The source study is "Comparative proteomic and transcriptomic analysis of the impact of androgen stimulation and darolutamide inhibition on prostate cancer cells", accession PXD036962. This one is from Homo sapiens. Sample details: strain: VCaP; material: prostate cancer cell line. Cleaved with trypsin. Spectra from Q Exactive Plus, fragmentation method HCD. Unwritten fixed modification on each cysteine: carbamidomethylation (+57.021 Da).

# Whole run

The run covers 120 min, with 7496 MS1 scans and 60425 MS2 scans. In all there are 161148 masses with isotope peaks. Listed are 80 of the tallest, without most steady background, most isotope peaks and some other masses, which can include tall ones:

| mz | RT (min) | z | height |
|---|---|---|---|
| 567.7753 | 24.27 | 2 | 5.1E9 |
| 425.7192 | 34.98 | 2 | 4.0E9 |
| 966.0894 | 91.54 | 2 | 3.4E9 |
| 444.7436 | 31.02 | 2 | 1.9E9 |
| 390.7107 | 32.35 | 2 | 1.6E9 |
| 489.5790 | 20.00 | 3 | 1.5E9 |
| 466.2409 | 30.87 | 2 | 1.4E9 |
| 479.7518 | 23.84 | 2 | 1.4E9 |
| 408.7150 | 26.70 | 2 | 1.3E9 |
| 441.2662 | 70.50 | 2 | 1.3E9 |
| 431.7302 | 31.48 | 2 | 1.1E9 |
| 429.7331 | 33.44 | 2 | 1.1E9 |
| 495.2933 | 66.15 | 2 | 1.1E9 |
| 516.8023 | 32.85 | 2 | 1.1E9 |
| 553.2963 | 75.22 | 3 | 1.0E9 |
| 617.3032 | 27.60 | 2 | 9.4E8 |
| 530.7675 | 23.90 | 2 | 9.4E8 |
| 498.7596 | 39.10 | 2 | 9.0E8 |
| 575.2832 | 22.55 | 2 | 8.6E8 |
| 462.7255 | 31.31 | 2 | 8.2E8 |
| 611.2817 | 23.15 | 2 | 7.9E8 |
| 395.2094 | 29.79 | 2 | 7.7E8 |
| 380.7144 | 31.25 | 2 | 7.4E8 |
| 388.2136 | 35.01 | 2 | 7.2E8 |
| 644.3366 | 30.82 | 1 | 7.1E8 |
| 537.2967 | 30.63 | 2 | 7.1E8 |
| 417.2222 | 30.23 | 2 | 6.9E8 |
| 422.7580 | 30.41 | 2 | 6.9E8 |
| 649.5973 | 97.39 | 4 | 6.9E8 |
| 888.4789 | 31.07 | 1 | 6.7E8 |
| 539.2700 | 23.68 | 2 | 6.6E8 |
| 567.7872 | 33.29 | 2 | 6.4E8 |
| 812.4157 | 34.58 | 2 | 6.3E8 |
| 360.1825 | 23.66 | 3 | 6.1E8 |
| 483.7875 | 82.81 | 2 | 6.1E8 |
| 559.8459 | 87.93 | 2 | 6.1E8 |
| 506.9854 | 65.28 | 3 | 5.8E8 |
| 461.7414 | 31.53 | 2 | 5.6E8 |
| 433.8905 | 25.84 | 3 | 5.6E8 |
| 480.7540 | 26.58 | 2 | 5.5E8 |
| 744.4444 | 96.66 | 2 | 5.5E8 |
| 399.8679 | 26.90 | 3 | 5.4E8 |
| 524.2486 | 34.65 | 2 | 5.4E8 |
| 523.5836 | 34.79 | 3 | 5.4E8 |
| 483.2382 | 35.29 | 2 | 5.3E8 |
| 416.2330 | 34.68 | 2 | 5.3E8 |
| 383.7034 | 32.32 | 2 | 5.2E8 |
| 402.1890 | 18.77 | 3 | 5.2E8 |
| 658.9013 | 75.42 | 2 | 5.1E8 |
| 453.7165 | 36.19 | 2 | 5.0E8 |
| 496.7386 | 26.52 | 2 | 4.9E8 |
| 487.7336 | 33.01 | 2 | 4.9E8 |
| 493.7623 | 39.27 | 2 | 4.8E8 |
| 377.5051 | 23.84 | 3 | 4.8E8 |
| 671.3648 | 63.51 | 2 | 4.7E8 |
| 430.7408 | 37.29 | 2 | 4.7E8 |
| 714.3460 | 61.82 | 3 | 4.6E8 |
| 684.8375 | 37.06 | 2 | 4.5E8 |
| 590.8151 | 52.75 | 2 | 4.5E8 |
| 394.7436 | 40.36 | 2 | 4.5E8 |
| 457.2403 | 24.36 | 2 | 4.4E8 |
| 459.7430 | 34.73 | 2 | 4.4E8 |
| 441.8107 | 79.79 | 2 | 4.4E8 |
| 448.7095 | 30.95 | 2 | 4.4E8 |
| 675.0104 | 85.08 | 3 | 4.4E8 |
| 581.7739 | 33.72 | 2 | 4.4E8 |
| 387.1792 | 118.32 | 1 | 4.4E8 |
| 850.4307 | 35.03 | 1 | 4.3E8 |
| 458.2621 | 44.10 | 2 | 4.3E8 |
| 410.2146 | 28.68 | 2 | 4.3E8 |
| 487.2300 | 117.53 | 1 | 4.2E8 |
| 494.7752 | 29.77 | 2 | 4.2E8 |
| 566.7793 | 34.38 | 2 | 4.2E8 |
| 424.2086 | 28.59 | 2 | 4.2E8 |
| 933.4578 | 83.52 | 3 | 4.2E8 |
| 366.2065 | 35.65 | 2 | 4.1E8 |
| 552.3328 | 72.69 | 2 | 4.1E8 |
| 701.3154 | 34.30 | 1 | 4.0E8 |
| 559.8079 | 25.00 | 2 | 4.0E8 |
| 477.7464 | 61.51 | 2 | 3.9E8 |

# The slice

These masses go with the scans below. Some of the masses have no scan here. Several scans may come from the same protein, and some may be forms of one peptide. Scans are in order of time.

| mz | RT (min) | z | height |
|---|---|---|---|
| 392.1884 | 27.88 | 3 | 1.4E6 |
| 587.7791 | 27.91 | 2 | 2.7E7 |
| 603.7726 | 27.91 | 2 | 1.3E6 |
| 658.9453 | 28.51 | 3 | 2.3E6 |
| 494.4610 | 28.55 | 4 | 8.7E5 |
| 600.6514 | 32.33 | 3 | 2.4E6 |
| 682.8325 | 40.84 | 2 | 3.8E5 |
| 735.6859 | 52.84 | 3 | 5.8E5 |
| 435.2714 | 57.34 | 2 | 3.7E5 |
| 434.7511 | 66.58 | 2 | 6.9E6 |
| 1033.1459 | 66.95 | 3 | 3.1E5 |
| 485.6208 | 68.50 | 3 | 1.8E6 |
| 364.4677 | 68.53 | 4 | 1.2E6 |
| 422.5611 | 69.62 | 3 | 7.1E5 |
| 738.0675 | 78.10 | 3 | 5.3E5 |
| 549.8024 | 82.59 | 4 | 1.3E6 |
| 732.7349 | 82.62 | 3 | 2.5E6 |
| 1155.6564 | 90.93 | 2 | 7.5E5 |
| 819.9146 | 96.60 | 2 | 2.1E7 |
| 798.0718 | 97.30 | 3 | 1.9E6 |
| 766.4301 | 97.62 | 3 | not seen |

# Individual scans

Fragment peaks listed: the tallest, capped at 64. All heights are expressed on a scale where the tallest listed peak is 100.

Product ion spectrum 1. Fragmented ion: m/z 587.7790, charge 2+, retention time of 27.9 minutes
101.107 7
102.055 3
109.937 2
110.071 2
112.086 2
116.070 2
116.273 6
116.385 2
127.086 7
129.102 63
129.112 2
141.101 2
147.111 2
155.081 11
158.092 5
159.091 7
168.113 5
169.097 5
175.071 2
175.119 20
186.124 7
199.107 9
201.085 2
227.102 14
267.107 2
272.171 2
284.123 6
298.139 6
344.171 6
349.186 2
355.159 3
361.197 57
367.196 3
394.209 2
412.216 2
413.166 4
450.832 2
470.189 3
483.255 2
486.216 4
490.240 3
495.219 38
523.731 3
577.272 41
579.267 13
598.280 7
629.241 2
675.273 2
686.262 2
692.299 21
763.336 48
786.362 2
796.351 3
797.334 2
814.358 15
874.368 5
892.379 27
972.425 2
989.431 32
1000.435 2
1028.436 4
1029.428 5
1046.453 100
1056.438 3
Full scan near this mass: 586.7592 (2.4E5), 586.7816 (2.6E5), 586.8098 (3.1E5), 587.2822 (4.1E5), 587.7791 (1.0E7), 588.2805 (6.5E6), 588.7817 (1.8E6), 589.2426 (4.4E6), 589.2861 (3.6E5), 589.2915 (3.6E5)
Likeliest peptide: KGPEADSEWR
Probability correct: 99%
Explained peaks:
- a1, 101.107
- immonium E, 102.055
- immonium R-NH3, 112.086
- int GP-CO, 127.086
- int GP, 155.081
- y1-NH3, 158.092
- immonium W, 159.091
- b2-H2O, 168.113
- b2-NH3, 169.097
- y1, 175.119
- b2, 186.124
- int PE-CO, 199.107
- int EA, 201.085
- int PE, 227.102
- int GPE, 284.123
- int PEA, 298.139
- y2-NH3, 344.171
- int GPEA, 355.159
- y2, 361.197
- b4-H2O, 394.209
- b4, 412.216
- int PEAD, 413.166
- b5, 483.255
- y8-H2O²⁺, 486.216
- y3, 490.240
- y8²⁺, 495.219
- y9²⁺, 523.731
- y4, 577.272
- p-NH3²⁺, 579.267
- b6, 598.280
- int PEADSE, 629.241
- y5-NH3, 675.273
- y5, 692.299
- y6, 763.336
- a8, 786.362
- b8-H2O, 796.351
- b8-NH3, 797.334
- b8, 814.358
- y7-H2O, 874.368
- y7, 892.379
- y8, 989.431
- b9, 1000.435
- y9-H2O, 1028.436
- y9-NH3, 1029.428
- y9, 1046.453

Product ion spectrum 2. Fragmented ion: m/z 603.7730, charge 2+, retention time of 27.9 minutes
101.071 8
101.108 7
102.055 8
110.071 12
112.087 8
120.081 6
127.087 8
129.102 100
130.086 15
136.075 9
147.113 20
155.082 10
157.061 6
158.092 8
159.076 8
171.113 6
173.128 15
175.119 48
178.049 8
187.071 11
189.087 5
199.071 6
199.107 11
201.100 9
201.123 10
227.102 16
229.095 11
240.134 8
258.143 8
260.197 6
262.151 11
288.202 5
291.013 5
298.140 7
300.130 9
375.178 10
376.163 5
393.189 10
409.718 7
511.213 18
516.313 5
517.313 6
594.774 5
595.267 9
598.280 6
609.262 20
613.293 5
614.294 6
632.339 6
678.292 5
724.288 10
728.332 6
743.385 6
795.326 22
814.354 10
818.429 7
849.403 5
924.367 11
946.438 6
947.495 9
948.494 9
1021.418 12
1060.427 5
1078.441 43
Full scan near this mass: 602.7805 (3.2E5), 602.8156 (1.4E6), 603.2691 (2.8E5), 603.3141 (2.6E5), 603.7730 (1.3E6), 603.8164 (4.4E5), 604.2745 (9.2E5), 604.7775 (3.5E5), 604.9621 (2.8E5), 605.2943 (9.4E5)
Compared with scan 1, the neutral mass is about 31.99 Da heavier. The peaks in common include scan 1's b6, b8 and y1. Moved by the same mass: that scan's y2 to 393.189, y4 to 609.262, y5 to 724.288, y6 to 795.326, y7 to 924.367.
Likeliest peptide: KGPEADSEW[+31.9898]R
Probability correct: 90%
Explained peaks:
- a1, 101.108
- immonium E, 102.055
- immonium R-NH3, 112.087
- y1-NH3, 158.092
- y1, 175.119
- int PEA, 298.140
- y2-H2O, 375.178
- y2-NH3, 376.163
- y2, 393.189
- y8²⁺, 511.213
- p-H2O²⁺, 594.774
- b6, 598.280
- y4, 609.262
- y5, 724.288
- y6, 795.326
- b8, 814.354
- y7, 924.367
- y8, 1021.418
- y9-H2O, 1060.427
- y9, 1078.441

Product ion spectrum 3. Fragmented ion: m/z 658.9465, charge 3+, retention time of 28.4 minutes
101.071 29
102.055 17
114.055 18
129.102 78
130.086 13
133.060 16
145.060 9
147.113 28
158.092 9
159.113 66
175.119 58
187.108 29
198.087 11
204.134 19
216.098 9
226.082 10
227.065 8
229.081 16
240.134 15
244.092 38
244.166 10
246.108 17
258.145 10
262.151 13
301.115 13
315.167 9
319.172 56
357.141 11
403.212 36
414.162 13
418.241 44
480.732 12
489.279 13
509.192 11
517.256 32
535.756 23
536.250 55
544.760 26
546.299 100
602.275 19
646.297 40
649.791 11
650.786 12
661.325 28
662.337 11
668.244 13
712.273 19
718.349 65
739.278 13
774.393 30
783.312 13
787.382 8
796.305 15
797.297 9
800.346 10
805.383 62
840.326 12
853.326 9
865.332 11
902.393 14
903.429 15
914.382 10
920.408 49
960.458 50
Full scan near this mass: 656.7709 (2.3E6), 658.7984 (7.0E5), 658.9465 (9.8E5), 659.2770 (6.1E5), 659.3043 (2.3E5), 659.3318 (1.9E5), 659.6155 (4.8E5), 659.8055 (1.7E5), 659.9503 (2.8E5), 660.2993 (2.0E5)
Likeliest peptide: SVSTPSEAGSQDSGDGAVGSR with an aluminium ion in place of three protons (+23.958 Da) (unlocalised)
Probability correct: 90%
Explained peaks:
- immonium Q, 101.071
- int GS, 145.060
- y1-NH3, 158.092
- a2, 159.113
- y1, 175.119
- b2, 187.108
- int SQ-H2O, 198.087
- int SQ, 216.098
- int QD, 244.092
- y2, 262.151
- int GDGA, 301.115
- int AVGS, 315.167
- y3, 319.172
- y4, 418.241
- y5, 489.279
- y6, 546.299
- y7, 661.325
- b7, 712.273
- y8, 718.349
- b8, 783.312
- y9, 805.383
- b9, 840.326
- y10-H2O, 902.393
- y10, 920.408

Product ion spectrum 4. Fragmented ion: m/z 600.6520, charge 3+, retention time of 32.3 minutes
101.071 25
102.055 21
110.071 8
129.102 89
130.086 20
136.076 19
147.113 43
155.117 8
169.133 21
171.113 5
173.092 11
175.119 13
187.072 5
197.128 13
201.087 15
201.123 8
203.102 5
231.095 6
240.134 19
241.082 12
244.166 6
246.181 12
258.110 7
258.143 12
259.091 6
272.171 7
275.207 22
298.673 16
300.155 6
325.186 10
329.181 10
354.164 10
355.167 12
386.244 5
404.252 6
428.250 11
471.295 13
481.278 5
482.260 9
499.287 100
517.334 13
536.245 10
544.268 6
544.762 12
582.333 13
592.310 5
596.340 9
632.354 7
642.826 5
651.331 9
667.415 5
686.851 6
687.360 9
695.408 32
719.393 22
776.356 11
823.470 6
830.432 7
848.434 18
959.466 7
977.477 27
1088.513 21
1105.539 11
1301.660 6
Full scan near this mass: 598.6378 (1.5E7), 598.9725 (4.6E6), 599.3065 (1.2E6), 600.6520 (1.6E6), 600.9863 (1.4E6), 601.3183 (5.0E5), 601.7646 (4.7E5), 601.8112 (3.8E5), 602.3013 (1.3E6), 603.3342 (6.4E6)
Likeliest peptide: KEAVAPVQEESDLEKK
Probability correct: 99%
Explained peaks:
- immonium Q, 101.071
- immonium E, 102.055
- y1-H2O, 129.102
- y1-NH3, 130.086
- y1, 147.113
- int PV-CO, 169.133
- int AV, 171.113
- int EA-CO, 173.092
- int PV, 197.128
- int EA, 201.087
- int EE-CO, 231.095
- b2-H2O, 240.134
- int EE-H2O, 241.082
- int QE, 258.110
- b2, 258.143
- int EE, 259.091
- y2, 275.207
- b6²⁺, 298.673
- int EAV, 300.155
- int PVQ, 325.186
- b3, 329.181
- y3, 404.252
- b4, 428.250
- a5, 471.295
- b5-H2O, 481.278
- b5-NH3, 482.260
- b5, 499.287
- y4, 517.334
- y9-H2O²⁺, 544.268
- y9-NH3²⁺, 544.762
- b6, 596.340
- y5, 632.354
- y11²⁺, 651.331
- a7, 667.415
- y12²⁺, 686.851
- b7, 695.408
- y6, 719.393
- b8, 823.470
- y7-H2O, 830.432
- y7, 848.434
- y8-H2O, 959.466
- y8, 977.477
- y9-NH3, 1088.513
- y9, 1105.539
- y11, 1301.660

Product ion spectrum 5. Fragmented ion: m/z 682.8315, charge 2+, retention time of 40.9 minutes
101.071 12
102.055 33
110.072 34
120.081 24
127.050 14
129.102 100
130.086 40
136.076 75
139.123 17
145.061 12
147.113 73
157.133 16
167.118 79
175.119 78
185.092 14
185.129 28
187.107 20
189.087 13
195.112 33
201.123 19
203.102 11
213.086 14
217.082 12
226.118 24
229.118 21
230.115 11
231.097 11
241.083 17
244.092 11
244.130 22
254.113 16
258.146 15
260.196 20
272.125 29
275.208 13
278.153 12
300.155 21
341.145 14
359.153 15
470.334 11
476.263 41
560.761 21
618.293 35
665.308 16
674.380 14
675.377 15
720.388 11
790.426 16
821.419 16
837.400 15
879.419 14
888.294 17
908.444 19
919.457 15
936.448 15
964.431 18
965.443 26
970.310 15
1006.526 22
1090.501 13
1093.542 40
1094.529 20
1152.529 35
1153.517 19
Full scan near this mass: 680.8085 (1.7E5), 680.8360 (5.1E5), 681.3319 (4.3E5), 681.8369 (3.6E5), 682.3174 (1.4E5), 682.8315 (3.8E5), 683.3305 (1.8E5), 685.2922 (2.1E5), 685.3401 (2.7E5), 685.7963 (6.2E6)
Likeliest peptide: no peptide assigned

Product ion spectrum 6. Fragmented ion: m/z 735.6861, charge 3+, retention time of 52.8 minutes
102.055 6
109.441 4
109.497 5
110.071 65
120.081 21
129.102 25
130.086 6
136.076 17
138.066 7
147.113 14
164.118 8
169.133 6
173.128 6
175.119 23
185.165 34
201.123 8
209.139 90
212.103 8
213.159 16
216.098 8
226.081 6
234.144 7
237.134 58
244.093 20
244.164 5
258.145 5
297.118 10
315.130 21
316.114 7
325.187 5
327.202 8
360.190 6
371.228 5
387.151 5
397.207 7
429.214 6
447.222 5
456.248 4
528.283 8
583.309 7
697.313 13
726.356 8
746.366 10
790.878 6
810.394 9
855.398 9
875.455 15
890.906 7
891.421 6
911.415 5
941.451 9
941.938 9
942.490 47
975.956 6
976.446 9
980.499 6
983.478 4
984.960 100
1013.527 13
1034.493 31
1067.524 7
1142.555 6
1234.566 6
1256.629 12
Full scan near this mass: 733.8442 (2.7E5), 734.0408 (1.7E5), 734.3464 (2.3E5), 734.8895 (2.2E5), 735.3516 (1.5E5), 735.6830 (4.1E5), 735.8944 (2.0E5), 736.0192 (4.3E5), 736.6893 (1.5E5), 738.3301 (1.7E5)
Likeliest peptide: HVSTAEETVQEEEREIYR
Probability correct: 90%
Explained peaks:
- immonium E, 102.055
- immonium H, 110.071
- immonium Y, 136.076
- int TV-CO, 173.128
- y1, 175.119
- int TV, 201.123
- a2, 209.139
- b2, 237.134
- y5-NH3²⁺, 360.190
- int QEE, 387.151
- y11²⁺, 726.356
- y12²⁺, 790.878
- b8, 855.398
- y14²⁺, 890.906
- y15²⁺, 941.451
- y16-H2O²⁺, 975.956
- y16-NH3²⁺, 976.446
- y16²⁺, 984.960
- y17²⁺, 1034.493
- y9-NH3, 1234.566

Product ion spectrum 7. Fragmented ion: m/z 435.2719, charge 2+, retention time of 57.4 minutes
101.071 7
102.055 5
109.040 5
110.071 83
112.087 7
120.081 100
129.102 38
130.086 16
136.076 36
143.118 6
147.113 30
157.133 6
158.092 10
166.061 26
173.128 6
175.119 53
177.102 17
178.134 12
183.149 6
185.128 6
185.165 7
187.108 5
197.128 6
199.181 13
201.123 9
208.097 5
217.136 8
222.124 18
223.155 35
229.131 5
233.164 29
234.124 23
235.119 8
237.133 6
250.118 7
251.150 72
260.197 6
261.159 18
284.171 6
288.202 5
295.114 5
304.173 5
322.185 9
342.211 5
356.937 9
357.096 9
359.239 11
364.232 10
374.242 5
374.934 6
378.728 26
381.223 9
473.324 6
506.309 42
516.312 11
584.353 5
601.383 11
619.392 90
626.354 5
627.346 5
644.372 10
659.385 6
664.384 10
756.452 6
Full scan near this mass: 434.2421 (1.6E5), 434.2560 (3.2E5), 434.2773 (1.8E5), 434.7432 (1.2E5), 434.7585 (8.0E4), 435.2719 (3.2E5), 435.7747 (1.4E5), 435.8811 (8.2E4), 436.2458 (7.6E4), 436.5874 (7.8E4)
Likeliest peptide: LHLFLAR
Probability correct: 99%
Explained peaks:
- immonium H, 110.071
- immonium R-NH3, 112.087
- immonium F, 120.081
- int LA-CO, 157.133
- y1-NH3, 158.092
- y1, 175.119
- int LA, 185.128
- a2, 223.155
- y2-NH3, 229.131
- int LF-CO, 233.164
- b2, 251.150
- int LF, 261.159
- y3-NH3, 342.211
- y3, 359.239
- b3, 364.232
- int LFL, 374.242
- y6²⁺, 378.728
- y4, 506.309
- y5, 619.392
- y6, 756.452

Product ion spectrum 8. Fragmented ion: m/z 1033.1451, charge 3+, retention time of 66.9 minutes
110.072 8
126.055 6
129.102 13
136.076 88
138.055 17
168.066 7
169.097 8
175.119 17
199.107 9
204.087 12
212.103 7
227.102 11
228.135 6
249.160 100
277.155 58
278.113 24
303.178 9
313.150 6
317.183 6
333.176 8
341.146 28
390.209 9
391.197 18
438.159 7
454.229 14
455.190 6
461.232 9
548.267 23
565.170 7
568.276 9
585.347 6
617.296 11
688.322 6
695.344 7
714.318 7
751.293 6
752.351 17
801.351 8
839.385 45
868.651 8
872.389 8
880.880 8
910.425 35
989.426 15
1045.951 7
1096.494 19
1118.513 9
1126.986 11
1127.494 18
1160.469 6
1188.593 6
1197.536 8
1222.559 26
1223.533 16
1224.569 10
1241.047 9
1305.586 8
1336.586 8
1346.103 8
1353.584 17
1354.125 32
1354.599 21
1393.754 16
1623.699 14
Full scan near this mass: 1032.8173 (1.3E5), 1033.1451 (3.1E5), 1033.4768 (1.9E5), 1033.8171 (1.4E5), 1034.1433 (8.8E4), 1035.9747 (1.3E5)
Likeliest peptide: LYNPENIYLSEHGGGAGNN[+0.9840]WASGFSQGEK
Probability correct: 20%
Other contenders: LYNPENIYLSEHGGGAGN[+0.9840]NWASGFSQGEK (prob. 20%); LYNPENIYLSEHGGGAGNNWASGFSQGEK isolated at M+1 (prob. 5%); something else (prob. 55%)
Explained peaks, taking the likeliest candidate:
- immonium H, 110.072
- y1-H2O, 129.102
- immonium Y, 136.076
- int PE-CO, 199.107
- int NP, 212.103
- int PE, 227.102
- int NI, 228.135
- a2, 249.160
- b2, 277.155
- int YN, 278.113
- y3, 333.176
- int NPE, 341.146
- b3, 391.197
- int PENI, 454.229
- int NPEN, 455.190
- y4, 461.232
- y5, 548.267
- b5, 617.296
- y6, 695.344
- b6-NH3, 714.318
- y7, 752.351
- y8, 839.385
- y18-H2O²⁺, 872.389
- y9, 910.425
- y20²⁺, 989.426
- y21²⁺, 1045.951
- y10, 1096.494
- y22²⁺, 1127.494
- y24²⁺, 1241.047
- y25²⁺, 1305.586
- y26²⁺, 1354.125

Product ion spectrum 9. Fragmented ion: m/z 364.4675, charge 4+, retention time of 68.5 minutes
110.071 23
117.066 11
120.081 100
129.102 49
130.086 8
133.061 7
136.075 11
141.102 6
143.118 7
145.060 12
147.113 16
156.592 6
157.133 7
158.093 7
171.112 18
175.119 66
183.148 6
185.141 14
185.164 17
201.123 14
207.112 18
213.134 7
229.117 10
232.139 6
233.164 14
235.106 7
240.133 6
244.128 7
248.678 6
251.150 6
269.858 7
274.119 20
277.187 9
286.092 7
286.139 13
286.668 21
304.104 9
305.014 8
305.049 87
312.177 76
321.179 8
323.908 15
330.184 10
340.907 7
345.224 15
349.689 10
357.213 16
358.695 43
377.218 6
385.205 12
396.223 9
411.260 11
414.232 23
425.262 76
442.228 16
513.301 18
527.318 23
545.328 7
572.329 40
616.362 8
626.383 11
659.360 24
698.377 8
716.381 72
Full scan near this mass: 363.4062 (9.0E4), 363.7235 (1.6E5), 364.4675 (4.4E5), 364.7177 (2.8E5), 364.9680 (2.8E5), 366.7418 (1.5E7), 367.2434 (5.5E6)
Likeliest peptide: LKDLGVLGSFIHR
Probability correct: 99%
Explained peaks:
- immonium H, 110.071
- int GS-CO, 117.066
- immonium F, 120.081
- int LG-CO, 143.118
- int GS, 145.060
- y2²⁺, 156.592
- y1-NH3, 158.093
- int LG, 171.112
- y1, 175.119
- int DL-CO, 201.123
- int SF-CO, 207.112
- y3²⁺, 213.134
- int DL, 229.117
- int SF, 235.106
- int KD, 244.128
- int IH, 251.150
- int DLG, 286.139
- y4²⁺, 286.668
- y2, 312.177
- y5-H2O²⁺, 321.179
- y5²⁺, 330.184
- y6-H2O²⁺, 349.689
- b3, 357.213
- y6²⁺, 358.695
- int DLGV, 385.205
- int KDLG, 414.232
- y3, 425.262
- b5, 527.318
- y4, 572.329
- b6, 626.383
- y5, 659.360
- y6-H2O, 698.377
- y6, 716.381

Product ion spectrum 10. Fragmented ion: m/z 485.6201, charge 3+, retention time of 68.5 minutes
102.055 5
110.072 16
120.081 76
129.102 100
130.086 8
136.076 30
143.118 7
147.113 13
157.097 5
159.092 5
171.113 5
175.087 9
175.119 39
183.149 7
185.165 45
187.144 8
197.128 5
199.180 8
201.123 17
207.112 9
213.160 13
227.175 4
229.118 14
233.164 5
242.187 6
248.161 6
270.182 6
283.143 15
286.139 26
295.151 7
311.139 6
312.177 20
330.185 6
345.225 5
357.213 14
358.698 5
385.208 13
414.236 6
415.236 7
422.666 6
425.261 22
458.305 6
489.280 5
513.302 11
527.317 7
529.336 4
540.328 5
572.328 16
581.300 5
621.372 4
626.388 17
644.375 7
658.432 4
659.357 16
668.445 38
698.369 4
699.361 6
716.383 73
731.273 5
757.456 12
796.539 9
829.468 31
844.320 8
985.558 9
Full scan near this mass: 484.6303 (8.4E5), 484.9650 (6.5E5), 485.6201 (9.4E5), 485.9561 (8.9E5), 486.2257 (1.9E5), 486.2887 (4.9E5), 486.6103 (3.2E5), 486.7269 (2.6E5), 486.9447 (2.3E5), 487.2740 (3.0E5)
Same neutral mass as scan 9, in a different charge state and at about the same time. Recurring here: scan 9's y1, y2, y3, y4, y5, y5²⁺, y6 and y6²⁺.
Likeliest peptide: LKDLGVLGSFIHR
Probability correct: 99%
Explained peaks:
- immonium H, 110.072
- immonium F, 120.081
- int GV-CO, 129.102
- int LG-CO, 143.118
- int GV, 157.097
- int LG, 171.113
- y1, 175.119
- int VL-CO, 185.165
- int DL-CO, 201.123
- int VL, 213.160
- int DL, 229.118
- b2, 242.187
- int LGV, 270.182
- int DLG, 286.139
- y2-NH3, 295.151
- y2, 312.177
- y5²⁺, 330.185
- b3, 357.213
- y6²⁺, 358.698
- int DLGV, 385.208
- int KDLG, 414.236
- y7²⁺, 415.236
- y3, 425.261
- b5, 527.317
- y4, 572.328
- b6, 626.388
- y5, 659.357
- y6-H2O, 698.369
- y6-NH3, 699.361
- y6, 716.383
- y7, 829.468
- y9, 985.558

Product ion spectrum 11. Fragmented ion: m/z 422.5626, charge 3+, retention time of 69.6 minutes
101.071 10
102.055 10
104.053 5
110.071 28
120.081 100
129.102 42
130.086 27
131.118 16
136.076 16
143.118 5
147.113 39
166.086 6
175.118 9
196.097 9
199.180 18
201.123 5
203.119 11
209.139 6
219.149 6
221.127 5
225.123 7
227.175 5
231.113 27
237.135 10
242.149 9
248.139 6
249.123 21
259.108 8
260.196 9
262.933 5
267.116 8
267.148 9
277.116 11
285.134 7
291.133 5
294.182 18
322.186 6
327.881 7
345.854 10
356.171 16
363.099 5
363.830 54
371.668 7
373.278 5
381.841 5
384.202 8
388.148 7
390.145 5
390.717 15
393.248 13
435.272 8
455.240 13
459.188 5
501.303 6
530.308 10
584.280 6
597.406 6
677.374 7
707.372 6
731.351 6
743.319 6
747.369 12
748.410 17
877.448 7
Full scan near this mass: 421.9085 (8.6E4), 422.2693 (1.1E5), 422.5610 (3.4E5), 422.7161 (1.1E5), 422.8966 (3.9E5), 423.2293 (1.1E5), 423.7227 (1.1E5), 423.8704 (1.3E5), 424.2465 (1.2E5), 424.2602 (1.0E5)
Likeliest peptide: IQFEAFHVFK
Probability correct: 99%
Explained peaks:
- immonium Q, 101.071
- immonium E, 102.055
- immonium H, 110.071
- immonium F, 120.081
- y1-H2O, 129.102
- y1-NH3, 130.086
- y1, 147.113
- b2-NH3, 225.123
- b2, 242.149
- y2, 294.182
- int AFH, 356.171
- int FHV, 384.202
- y3, 393.248
- int AFHV, 455.240
- y4, 530.308
- y5, 677.374
- y6, 748.410
- y7, 877.448

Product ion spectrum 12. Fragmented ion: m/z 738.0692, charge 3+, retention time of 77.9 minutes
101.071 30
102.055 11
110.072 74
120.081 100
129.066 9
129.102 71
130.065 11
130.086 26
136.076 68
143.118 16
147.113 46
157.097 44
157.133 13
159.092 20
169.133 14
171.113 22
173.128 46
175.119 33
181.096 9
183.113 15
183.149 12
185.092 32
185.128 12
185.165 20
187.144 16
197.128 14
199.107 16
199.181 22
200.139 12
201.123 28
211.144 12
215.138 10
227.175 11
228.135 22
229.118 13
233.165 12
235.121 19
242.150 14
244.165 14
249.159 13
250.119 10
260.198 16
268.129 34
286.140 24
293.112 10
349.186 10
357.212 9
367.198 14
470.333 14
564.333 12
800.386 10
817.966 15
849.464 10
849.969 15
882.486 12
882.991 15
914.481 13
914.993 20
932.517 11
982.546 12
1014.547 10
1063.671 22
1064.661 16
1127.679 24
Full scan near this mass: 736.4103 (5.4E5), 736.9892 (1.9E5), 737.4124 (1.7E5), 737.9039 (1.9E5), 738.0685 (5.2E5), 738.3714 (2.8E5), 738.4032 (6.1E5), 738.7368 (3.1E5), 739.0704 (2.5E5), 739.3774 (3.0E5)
Likeliest peptide: SPTVEYISAHPHILFM[+15.9949]LLK
Probability correct: 90%
Explained peaks:
- immonium E, 102.055
- immonium H, 110.072
- immonium F, 120.081
- y1-H2O, 129.102
- y1-NH3, 130.086
- immonium Y, 136.076
- y1, 147.113
- a2, 157.097
- int PT-CO, 171.113
- int TV-CO, 173.128
- int PT-H2O, 181.096
- int TV-H2O, 183.113
- b2, 185.092
- y3²⁺, 187.144
- int PT, 199.107
- int IL-CO, 199.181
- int TV, 201.123
- int IL, 227.175
- int VE, 229.118
- y2, 260.198
- b3-H2O, 268.129
- b3, 286.140
- int EY, 293.112
- b4-H2O, 367.198
- y9²⁺, 564.333
- y14²⁺, 849.969
- y15²⁺, 914.481
- y17-CH4SO²⁺, 982.546
- y17²⁺, 1014.547
- y9-CH4SO, 1063.671
- y9, 1127.679

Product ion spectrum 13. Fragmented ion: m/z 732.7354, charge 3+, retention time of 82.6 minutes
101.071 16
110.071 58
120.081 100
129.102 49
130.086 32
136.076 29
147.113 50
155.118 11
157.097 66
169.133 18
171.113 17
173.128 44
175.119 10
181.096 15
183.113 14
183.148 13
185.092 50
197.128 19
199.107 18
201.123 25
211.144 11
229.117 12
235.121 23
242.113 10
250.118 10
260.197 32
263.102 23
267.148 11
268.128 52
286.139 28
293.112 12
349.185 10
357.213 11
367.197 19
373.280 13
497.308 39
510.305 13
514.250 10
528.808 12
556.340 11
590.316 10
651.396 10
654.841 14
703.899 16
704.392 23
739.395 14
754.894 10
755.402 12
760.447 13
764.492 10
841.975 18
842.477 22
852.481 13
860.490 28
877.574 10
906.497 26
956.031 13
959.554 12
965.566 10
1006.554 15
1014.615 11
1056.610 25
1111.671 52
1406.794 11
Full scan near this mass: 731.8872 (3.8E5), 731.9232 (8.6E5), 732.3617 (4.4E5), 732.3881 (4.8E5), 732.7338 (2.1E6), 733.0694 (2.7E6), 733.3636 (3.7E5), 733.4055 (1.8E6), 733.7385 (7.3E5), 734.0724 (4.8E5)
Against scan 12, this peptide measures about 16.00 Da lighter. Recurring here: scan 12's b2, b3, y1 and y2. Shifted by that mass, divided by the ion's charge: scan 12's y9 to 1111.671, y9²⁺ to 556.340, y14²⁺ to 841.975, y15²⁺ to 906.497, y17²⁺ to 1006.554.
Likeliest peptide: SPTVEYISAHPHILFMLLK
Probability correct: 99%
Explained peaks:
- immonium H, 110.071
- immonium F, 120.081
- y1-H2O, 129.102
- y1-NH3, 130.086
- immonium Y, 136.076
- y1, 147.113
- a2, 157.097
- int PT-CO, 171.113
- int TV-CO, 173.128
- int PT-H2O, 181.096
- int TV-H2O, 183.113
- b2, 185.092
- int PT, 199.107
- int TV, 201.123
- int VE, 229.117
- int HP, 235.121
- y2, 260.197
- b3-H2O, 268.128
- b3, 286.139
- int EY, 293.112
- b4-H2O, 367.197
- y3, 373.280
- b5, 514.250
- y9²⁺, 556.340
- y5, 651.396
- y12²⁺, 703.899
- int PHILFM, 739.395
- y13²⁺, 760.447
- y14²⁺, 841.975
- y14²⁺+i, 842.477
- y15²⁺, 906.497
- y16²⁺, 956.031
- y17²⁺, 1006.554
- y8, 1014.615
- y9, 1111.671
- y12, 1406.794

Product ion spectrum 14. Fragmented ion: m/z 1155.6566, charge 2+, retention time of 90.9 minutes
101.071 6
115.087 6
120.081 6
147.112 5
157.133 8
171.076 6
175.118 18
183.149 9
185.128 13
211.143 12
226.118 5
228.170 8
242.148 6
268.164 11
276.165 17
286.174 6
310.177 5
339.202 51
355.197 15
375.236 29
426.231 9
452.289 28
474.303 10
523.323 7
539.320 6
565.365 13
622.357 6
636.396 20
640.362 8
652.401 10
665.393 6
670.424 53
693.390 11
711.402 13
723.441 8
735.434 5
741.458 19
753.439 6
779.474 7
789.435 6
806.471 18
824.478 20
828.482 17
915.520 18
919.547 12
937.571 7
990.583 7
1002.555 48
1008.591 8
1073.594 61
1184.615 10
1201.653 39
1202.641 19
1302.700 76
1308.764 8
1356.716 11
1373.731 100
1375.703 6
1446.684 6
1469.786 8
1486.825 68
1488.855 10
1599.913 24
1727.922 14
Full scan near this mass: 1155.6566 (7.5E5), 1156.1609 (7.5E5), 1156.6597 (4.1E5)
Likeliest peptide: ALTSPLQLLATQASSSAPVVVTR
Probability correct: 99%
Explained peaks:
- immonium Q, 101.071
- a2, 157.133
- y1, 175.118
- int PL-CO, 183.149
- b2, 185.128
- int PL, 211.143
- int LQ, 242.148
- b3-H2O, 268.164
- y2, 276.165
- b3, 286.174
- int PLQ, 339.202
- b4-H2O, 355.197
- y3, 375.236
- int SPLQ, 426.231
- int PLQL, 452.289
- y4, 474.303
- int PLQLL, 565.365
- y6, 670.424
- b7-H2O, 693.390
- b7, 711.402
- y7-H2O, 723.441
- y7, 741.458
- b8-H2O, 806.471
- b8, 824.478
- y8, 828.482
- y9, 915.520
- b9-H2O, 919.547
- b9, 937.571
- b10-H2O, 990.583
- y10, 1002.555
- b10, 1008.591
- y11, 1073.594
- y12-NH3, 1184.615
- y12, 1201.653
- y13, 1302.700
- b13, 1308.764
- y14-NH3, 1356.716
- y14, 1373.731
- y15-NH3, 1469.786
- y15, 1486.825
- y16, 1599.913

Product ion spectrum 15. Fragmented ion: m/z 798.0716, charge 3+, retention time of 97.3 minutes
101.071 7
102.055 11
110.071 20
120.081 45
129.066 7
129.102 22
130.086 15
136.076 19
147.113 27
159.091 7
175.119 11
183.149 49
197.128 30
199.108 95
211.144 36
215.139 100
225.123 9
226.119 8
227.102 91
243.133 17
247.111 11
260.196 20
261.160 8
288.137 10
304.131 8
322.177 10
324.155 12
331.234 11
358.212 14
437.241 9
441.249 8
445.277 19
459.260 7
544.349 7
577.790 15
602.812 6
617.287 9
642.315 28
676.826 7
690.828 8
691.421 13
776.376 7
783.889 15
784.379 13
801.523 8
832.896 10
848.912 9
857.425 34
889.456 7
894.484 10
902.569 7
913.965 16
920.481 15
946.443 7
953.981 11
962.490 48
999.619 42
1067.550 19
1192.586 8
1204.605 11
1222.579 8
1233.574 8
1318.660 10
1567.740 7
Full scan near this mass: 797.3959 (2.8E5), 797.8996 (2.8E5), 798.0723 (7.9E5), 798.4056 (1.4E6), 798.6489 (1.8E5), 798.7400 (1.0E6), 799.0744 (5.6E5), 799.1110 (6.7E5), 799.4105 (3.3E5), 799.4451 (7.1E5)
Likeliest peptide: ELPEPLFTFNHFNDFVNAIK
Probability correct: 99%
Explained peaks:
- a1, 102.055
- immonium H, 110.071
- immonium F, 120.081
- y1-H2O, 129.102
- y1-NH3, 130.086
- y1, 147.113
- int LP-CO, 183.149
- int PE-CO, 199.108
- int LP, 211.144
- a2, 215.139
- b2-H2O, 225.123
- int PE, 227.102
- b2, 243.133
- y2, 260.196
- int LF, 261.160
- b3-H2O, 322.177
- int PEP, 324.155
- y3, 331.234
- int PLF, 358.212
- int LPEP, 437.241
- y4, 445.277
- int PLFT, 459.260
- y5, 544.349
- y10²⁺, 602.812
- y6, 691.421
- y13²⁺, 783.889
- y14-NH3²⁺, 848.912
- y14²⁺, 857.425
- y15²⁺, 913.965
- y8, 920.481
- y16-NH3²⁺, 953.981
- y16²⁺, 962.490
- y9, 1067.550
- y10, 1204.605
- y11, 1318.660

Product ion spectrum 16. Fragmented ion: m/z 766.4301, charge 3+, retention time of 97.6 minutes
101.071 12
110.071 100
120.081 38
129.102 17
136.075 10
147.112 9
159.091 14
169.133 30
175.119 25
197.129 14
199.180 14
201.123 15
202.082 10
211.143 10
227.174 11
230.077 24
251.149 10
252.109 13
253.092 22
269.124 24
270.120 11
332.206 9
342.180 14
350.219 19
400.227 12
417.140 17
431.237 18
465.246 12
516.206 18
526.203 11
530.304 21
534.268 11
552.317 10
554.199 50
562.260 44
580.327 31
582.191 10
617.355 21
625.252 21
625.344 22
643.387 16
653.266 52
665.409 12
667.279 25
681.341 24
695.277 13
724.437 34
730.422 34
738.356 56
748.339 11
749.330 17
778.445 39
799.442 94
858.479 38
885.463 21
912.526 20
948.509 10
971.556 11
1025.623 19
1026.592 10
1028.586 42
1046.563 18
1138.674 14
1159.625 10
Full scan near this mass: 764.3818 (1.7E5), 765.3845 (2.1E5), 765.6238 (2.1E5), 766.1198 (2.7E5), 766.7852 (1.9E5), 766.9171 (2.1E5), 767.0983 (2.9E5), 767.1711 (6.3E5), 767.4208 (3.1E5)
Likeliest peptide: AVHFGLPYLASLGIQSLVQQR
Probability correct: 99%
Explained peaks:
- immonium Q, 101.071
- immonium H, 110.071
- immonium F, 120.081
- immonium Y, 136.075
- y1, 175.119
- y3, 431.237
- y4, 530.304
- b6, 625.344
- y5, 643.387
- y6, 730.422
- y7, 858.479
- b8, 885.463
- y8, 971.556
- y9, 1028.586
Probably co-isolated: HVSILDLPGNILIIPQATLGGR (3+, m/z 766.45): b7 778.445, y8 799.442, y9 912.526, b10 1046.563

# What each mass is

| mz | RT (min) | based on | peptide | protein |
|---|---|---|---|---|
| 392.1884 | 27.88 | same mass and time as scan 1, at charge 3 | KGPEADSEWR | EIF3A |
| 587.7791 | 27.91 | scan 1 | KGPEADSEWR | EIF3A |
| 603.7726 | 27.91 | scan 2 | KGPEADSEW[+31.9898]R | EIF3A |
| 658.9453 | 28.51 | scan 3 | SVSTPSEAGSQDSGDGAVGSR + an aluminium ion in place of three protons (+23.958 Da) (site open) | DYNC1I2 |
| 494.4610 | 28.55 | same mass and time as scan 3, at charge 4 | SVSTPSEAGSQDSGDGAVGSR + an aluminium ion in place of three protons (+23.958 Da) (site open) | DYNC1I2 |
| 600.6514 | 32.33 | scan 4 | KEAVAPVQEESDLEKK | DYNC1I2 |
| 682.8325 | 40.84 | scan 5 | unassigned | - |
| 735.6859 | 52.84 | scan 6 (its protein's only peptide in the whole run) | HVSTAEETVQEEEREIYR | SENP1 (rests on one peptide) |
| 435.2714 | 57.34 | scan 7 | LHLFLAR | PNMA1 |
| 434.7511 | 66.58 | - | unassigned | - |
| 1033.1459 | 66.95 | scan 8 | LYNPENIYLSEHGGGAGNN[+0.9840]WASGFSQGEK (only a guess) | TUBG2 (or a close relative), if the peptide is right |
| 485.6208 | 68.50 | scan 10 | LKDLGVLGSFIHR | VPS33A |
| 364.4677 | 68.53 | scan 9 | LKDLGVLGSFIHR | VPS33A |
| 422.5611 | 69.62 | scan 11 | IQFEAFHVFK | CAB39L (or a close relative) |
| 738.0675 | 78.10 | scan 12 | SPTVEYISAHPHILFM[+15.9949]LLK | CAB39L |
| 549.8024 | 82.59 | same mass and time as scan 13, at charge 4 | SPTVEYISAHPHILFMLLK | CAB39L |
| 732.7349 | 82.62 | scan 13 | SPTVEYISAHPHILFMLLK | CAB39L |
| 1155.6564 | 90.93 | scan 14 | ALTSPLQLLATQASSSAPVVVTR | FOXK1 |
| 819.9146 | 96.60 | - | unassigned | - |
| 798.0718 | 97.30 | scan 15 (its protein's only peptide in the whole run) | ELPEPLFTFNHFNDFVNAIK | ARHGAP12 (rests on one peptide) |
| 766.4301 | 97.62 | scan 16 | AVHFGLPYLASLGIQSLVQQR | ANAPC5 |

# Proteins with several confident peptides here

- Scans 3 and 4: 2 peptides of Cytoplasmic dynein 1 intermediate chain 2 (DYNC1I2, Q13409). These scans cover residues 41-56 and 92-112 of its 638 residues.
- Scans 11, 12 and 13: 2 peptides of Calcium-binding protein 39-like (CAB39L, Q9H9S4). These scans cover residues 113-131 and 269-278 of its 337 residues. 1 of the peptides could also come from a close relative.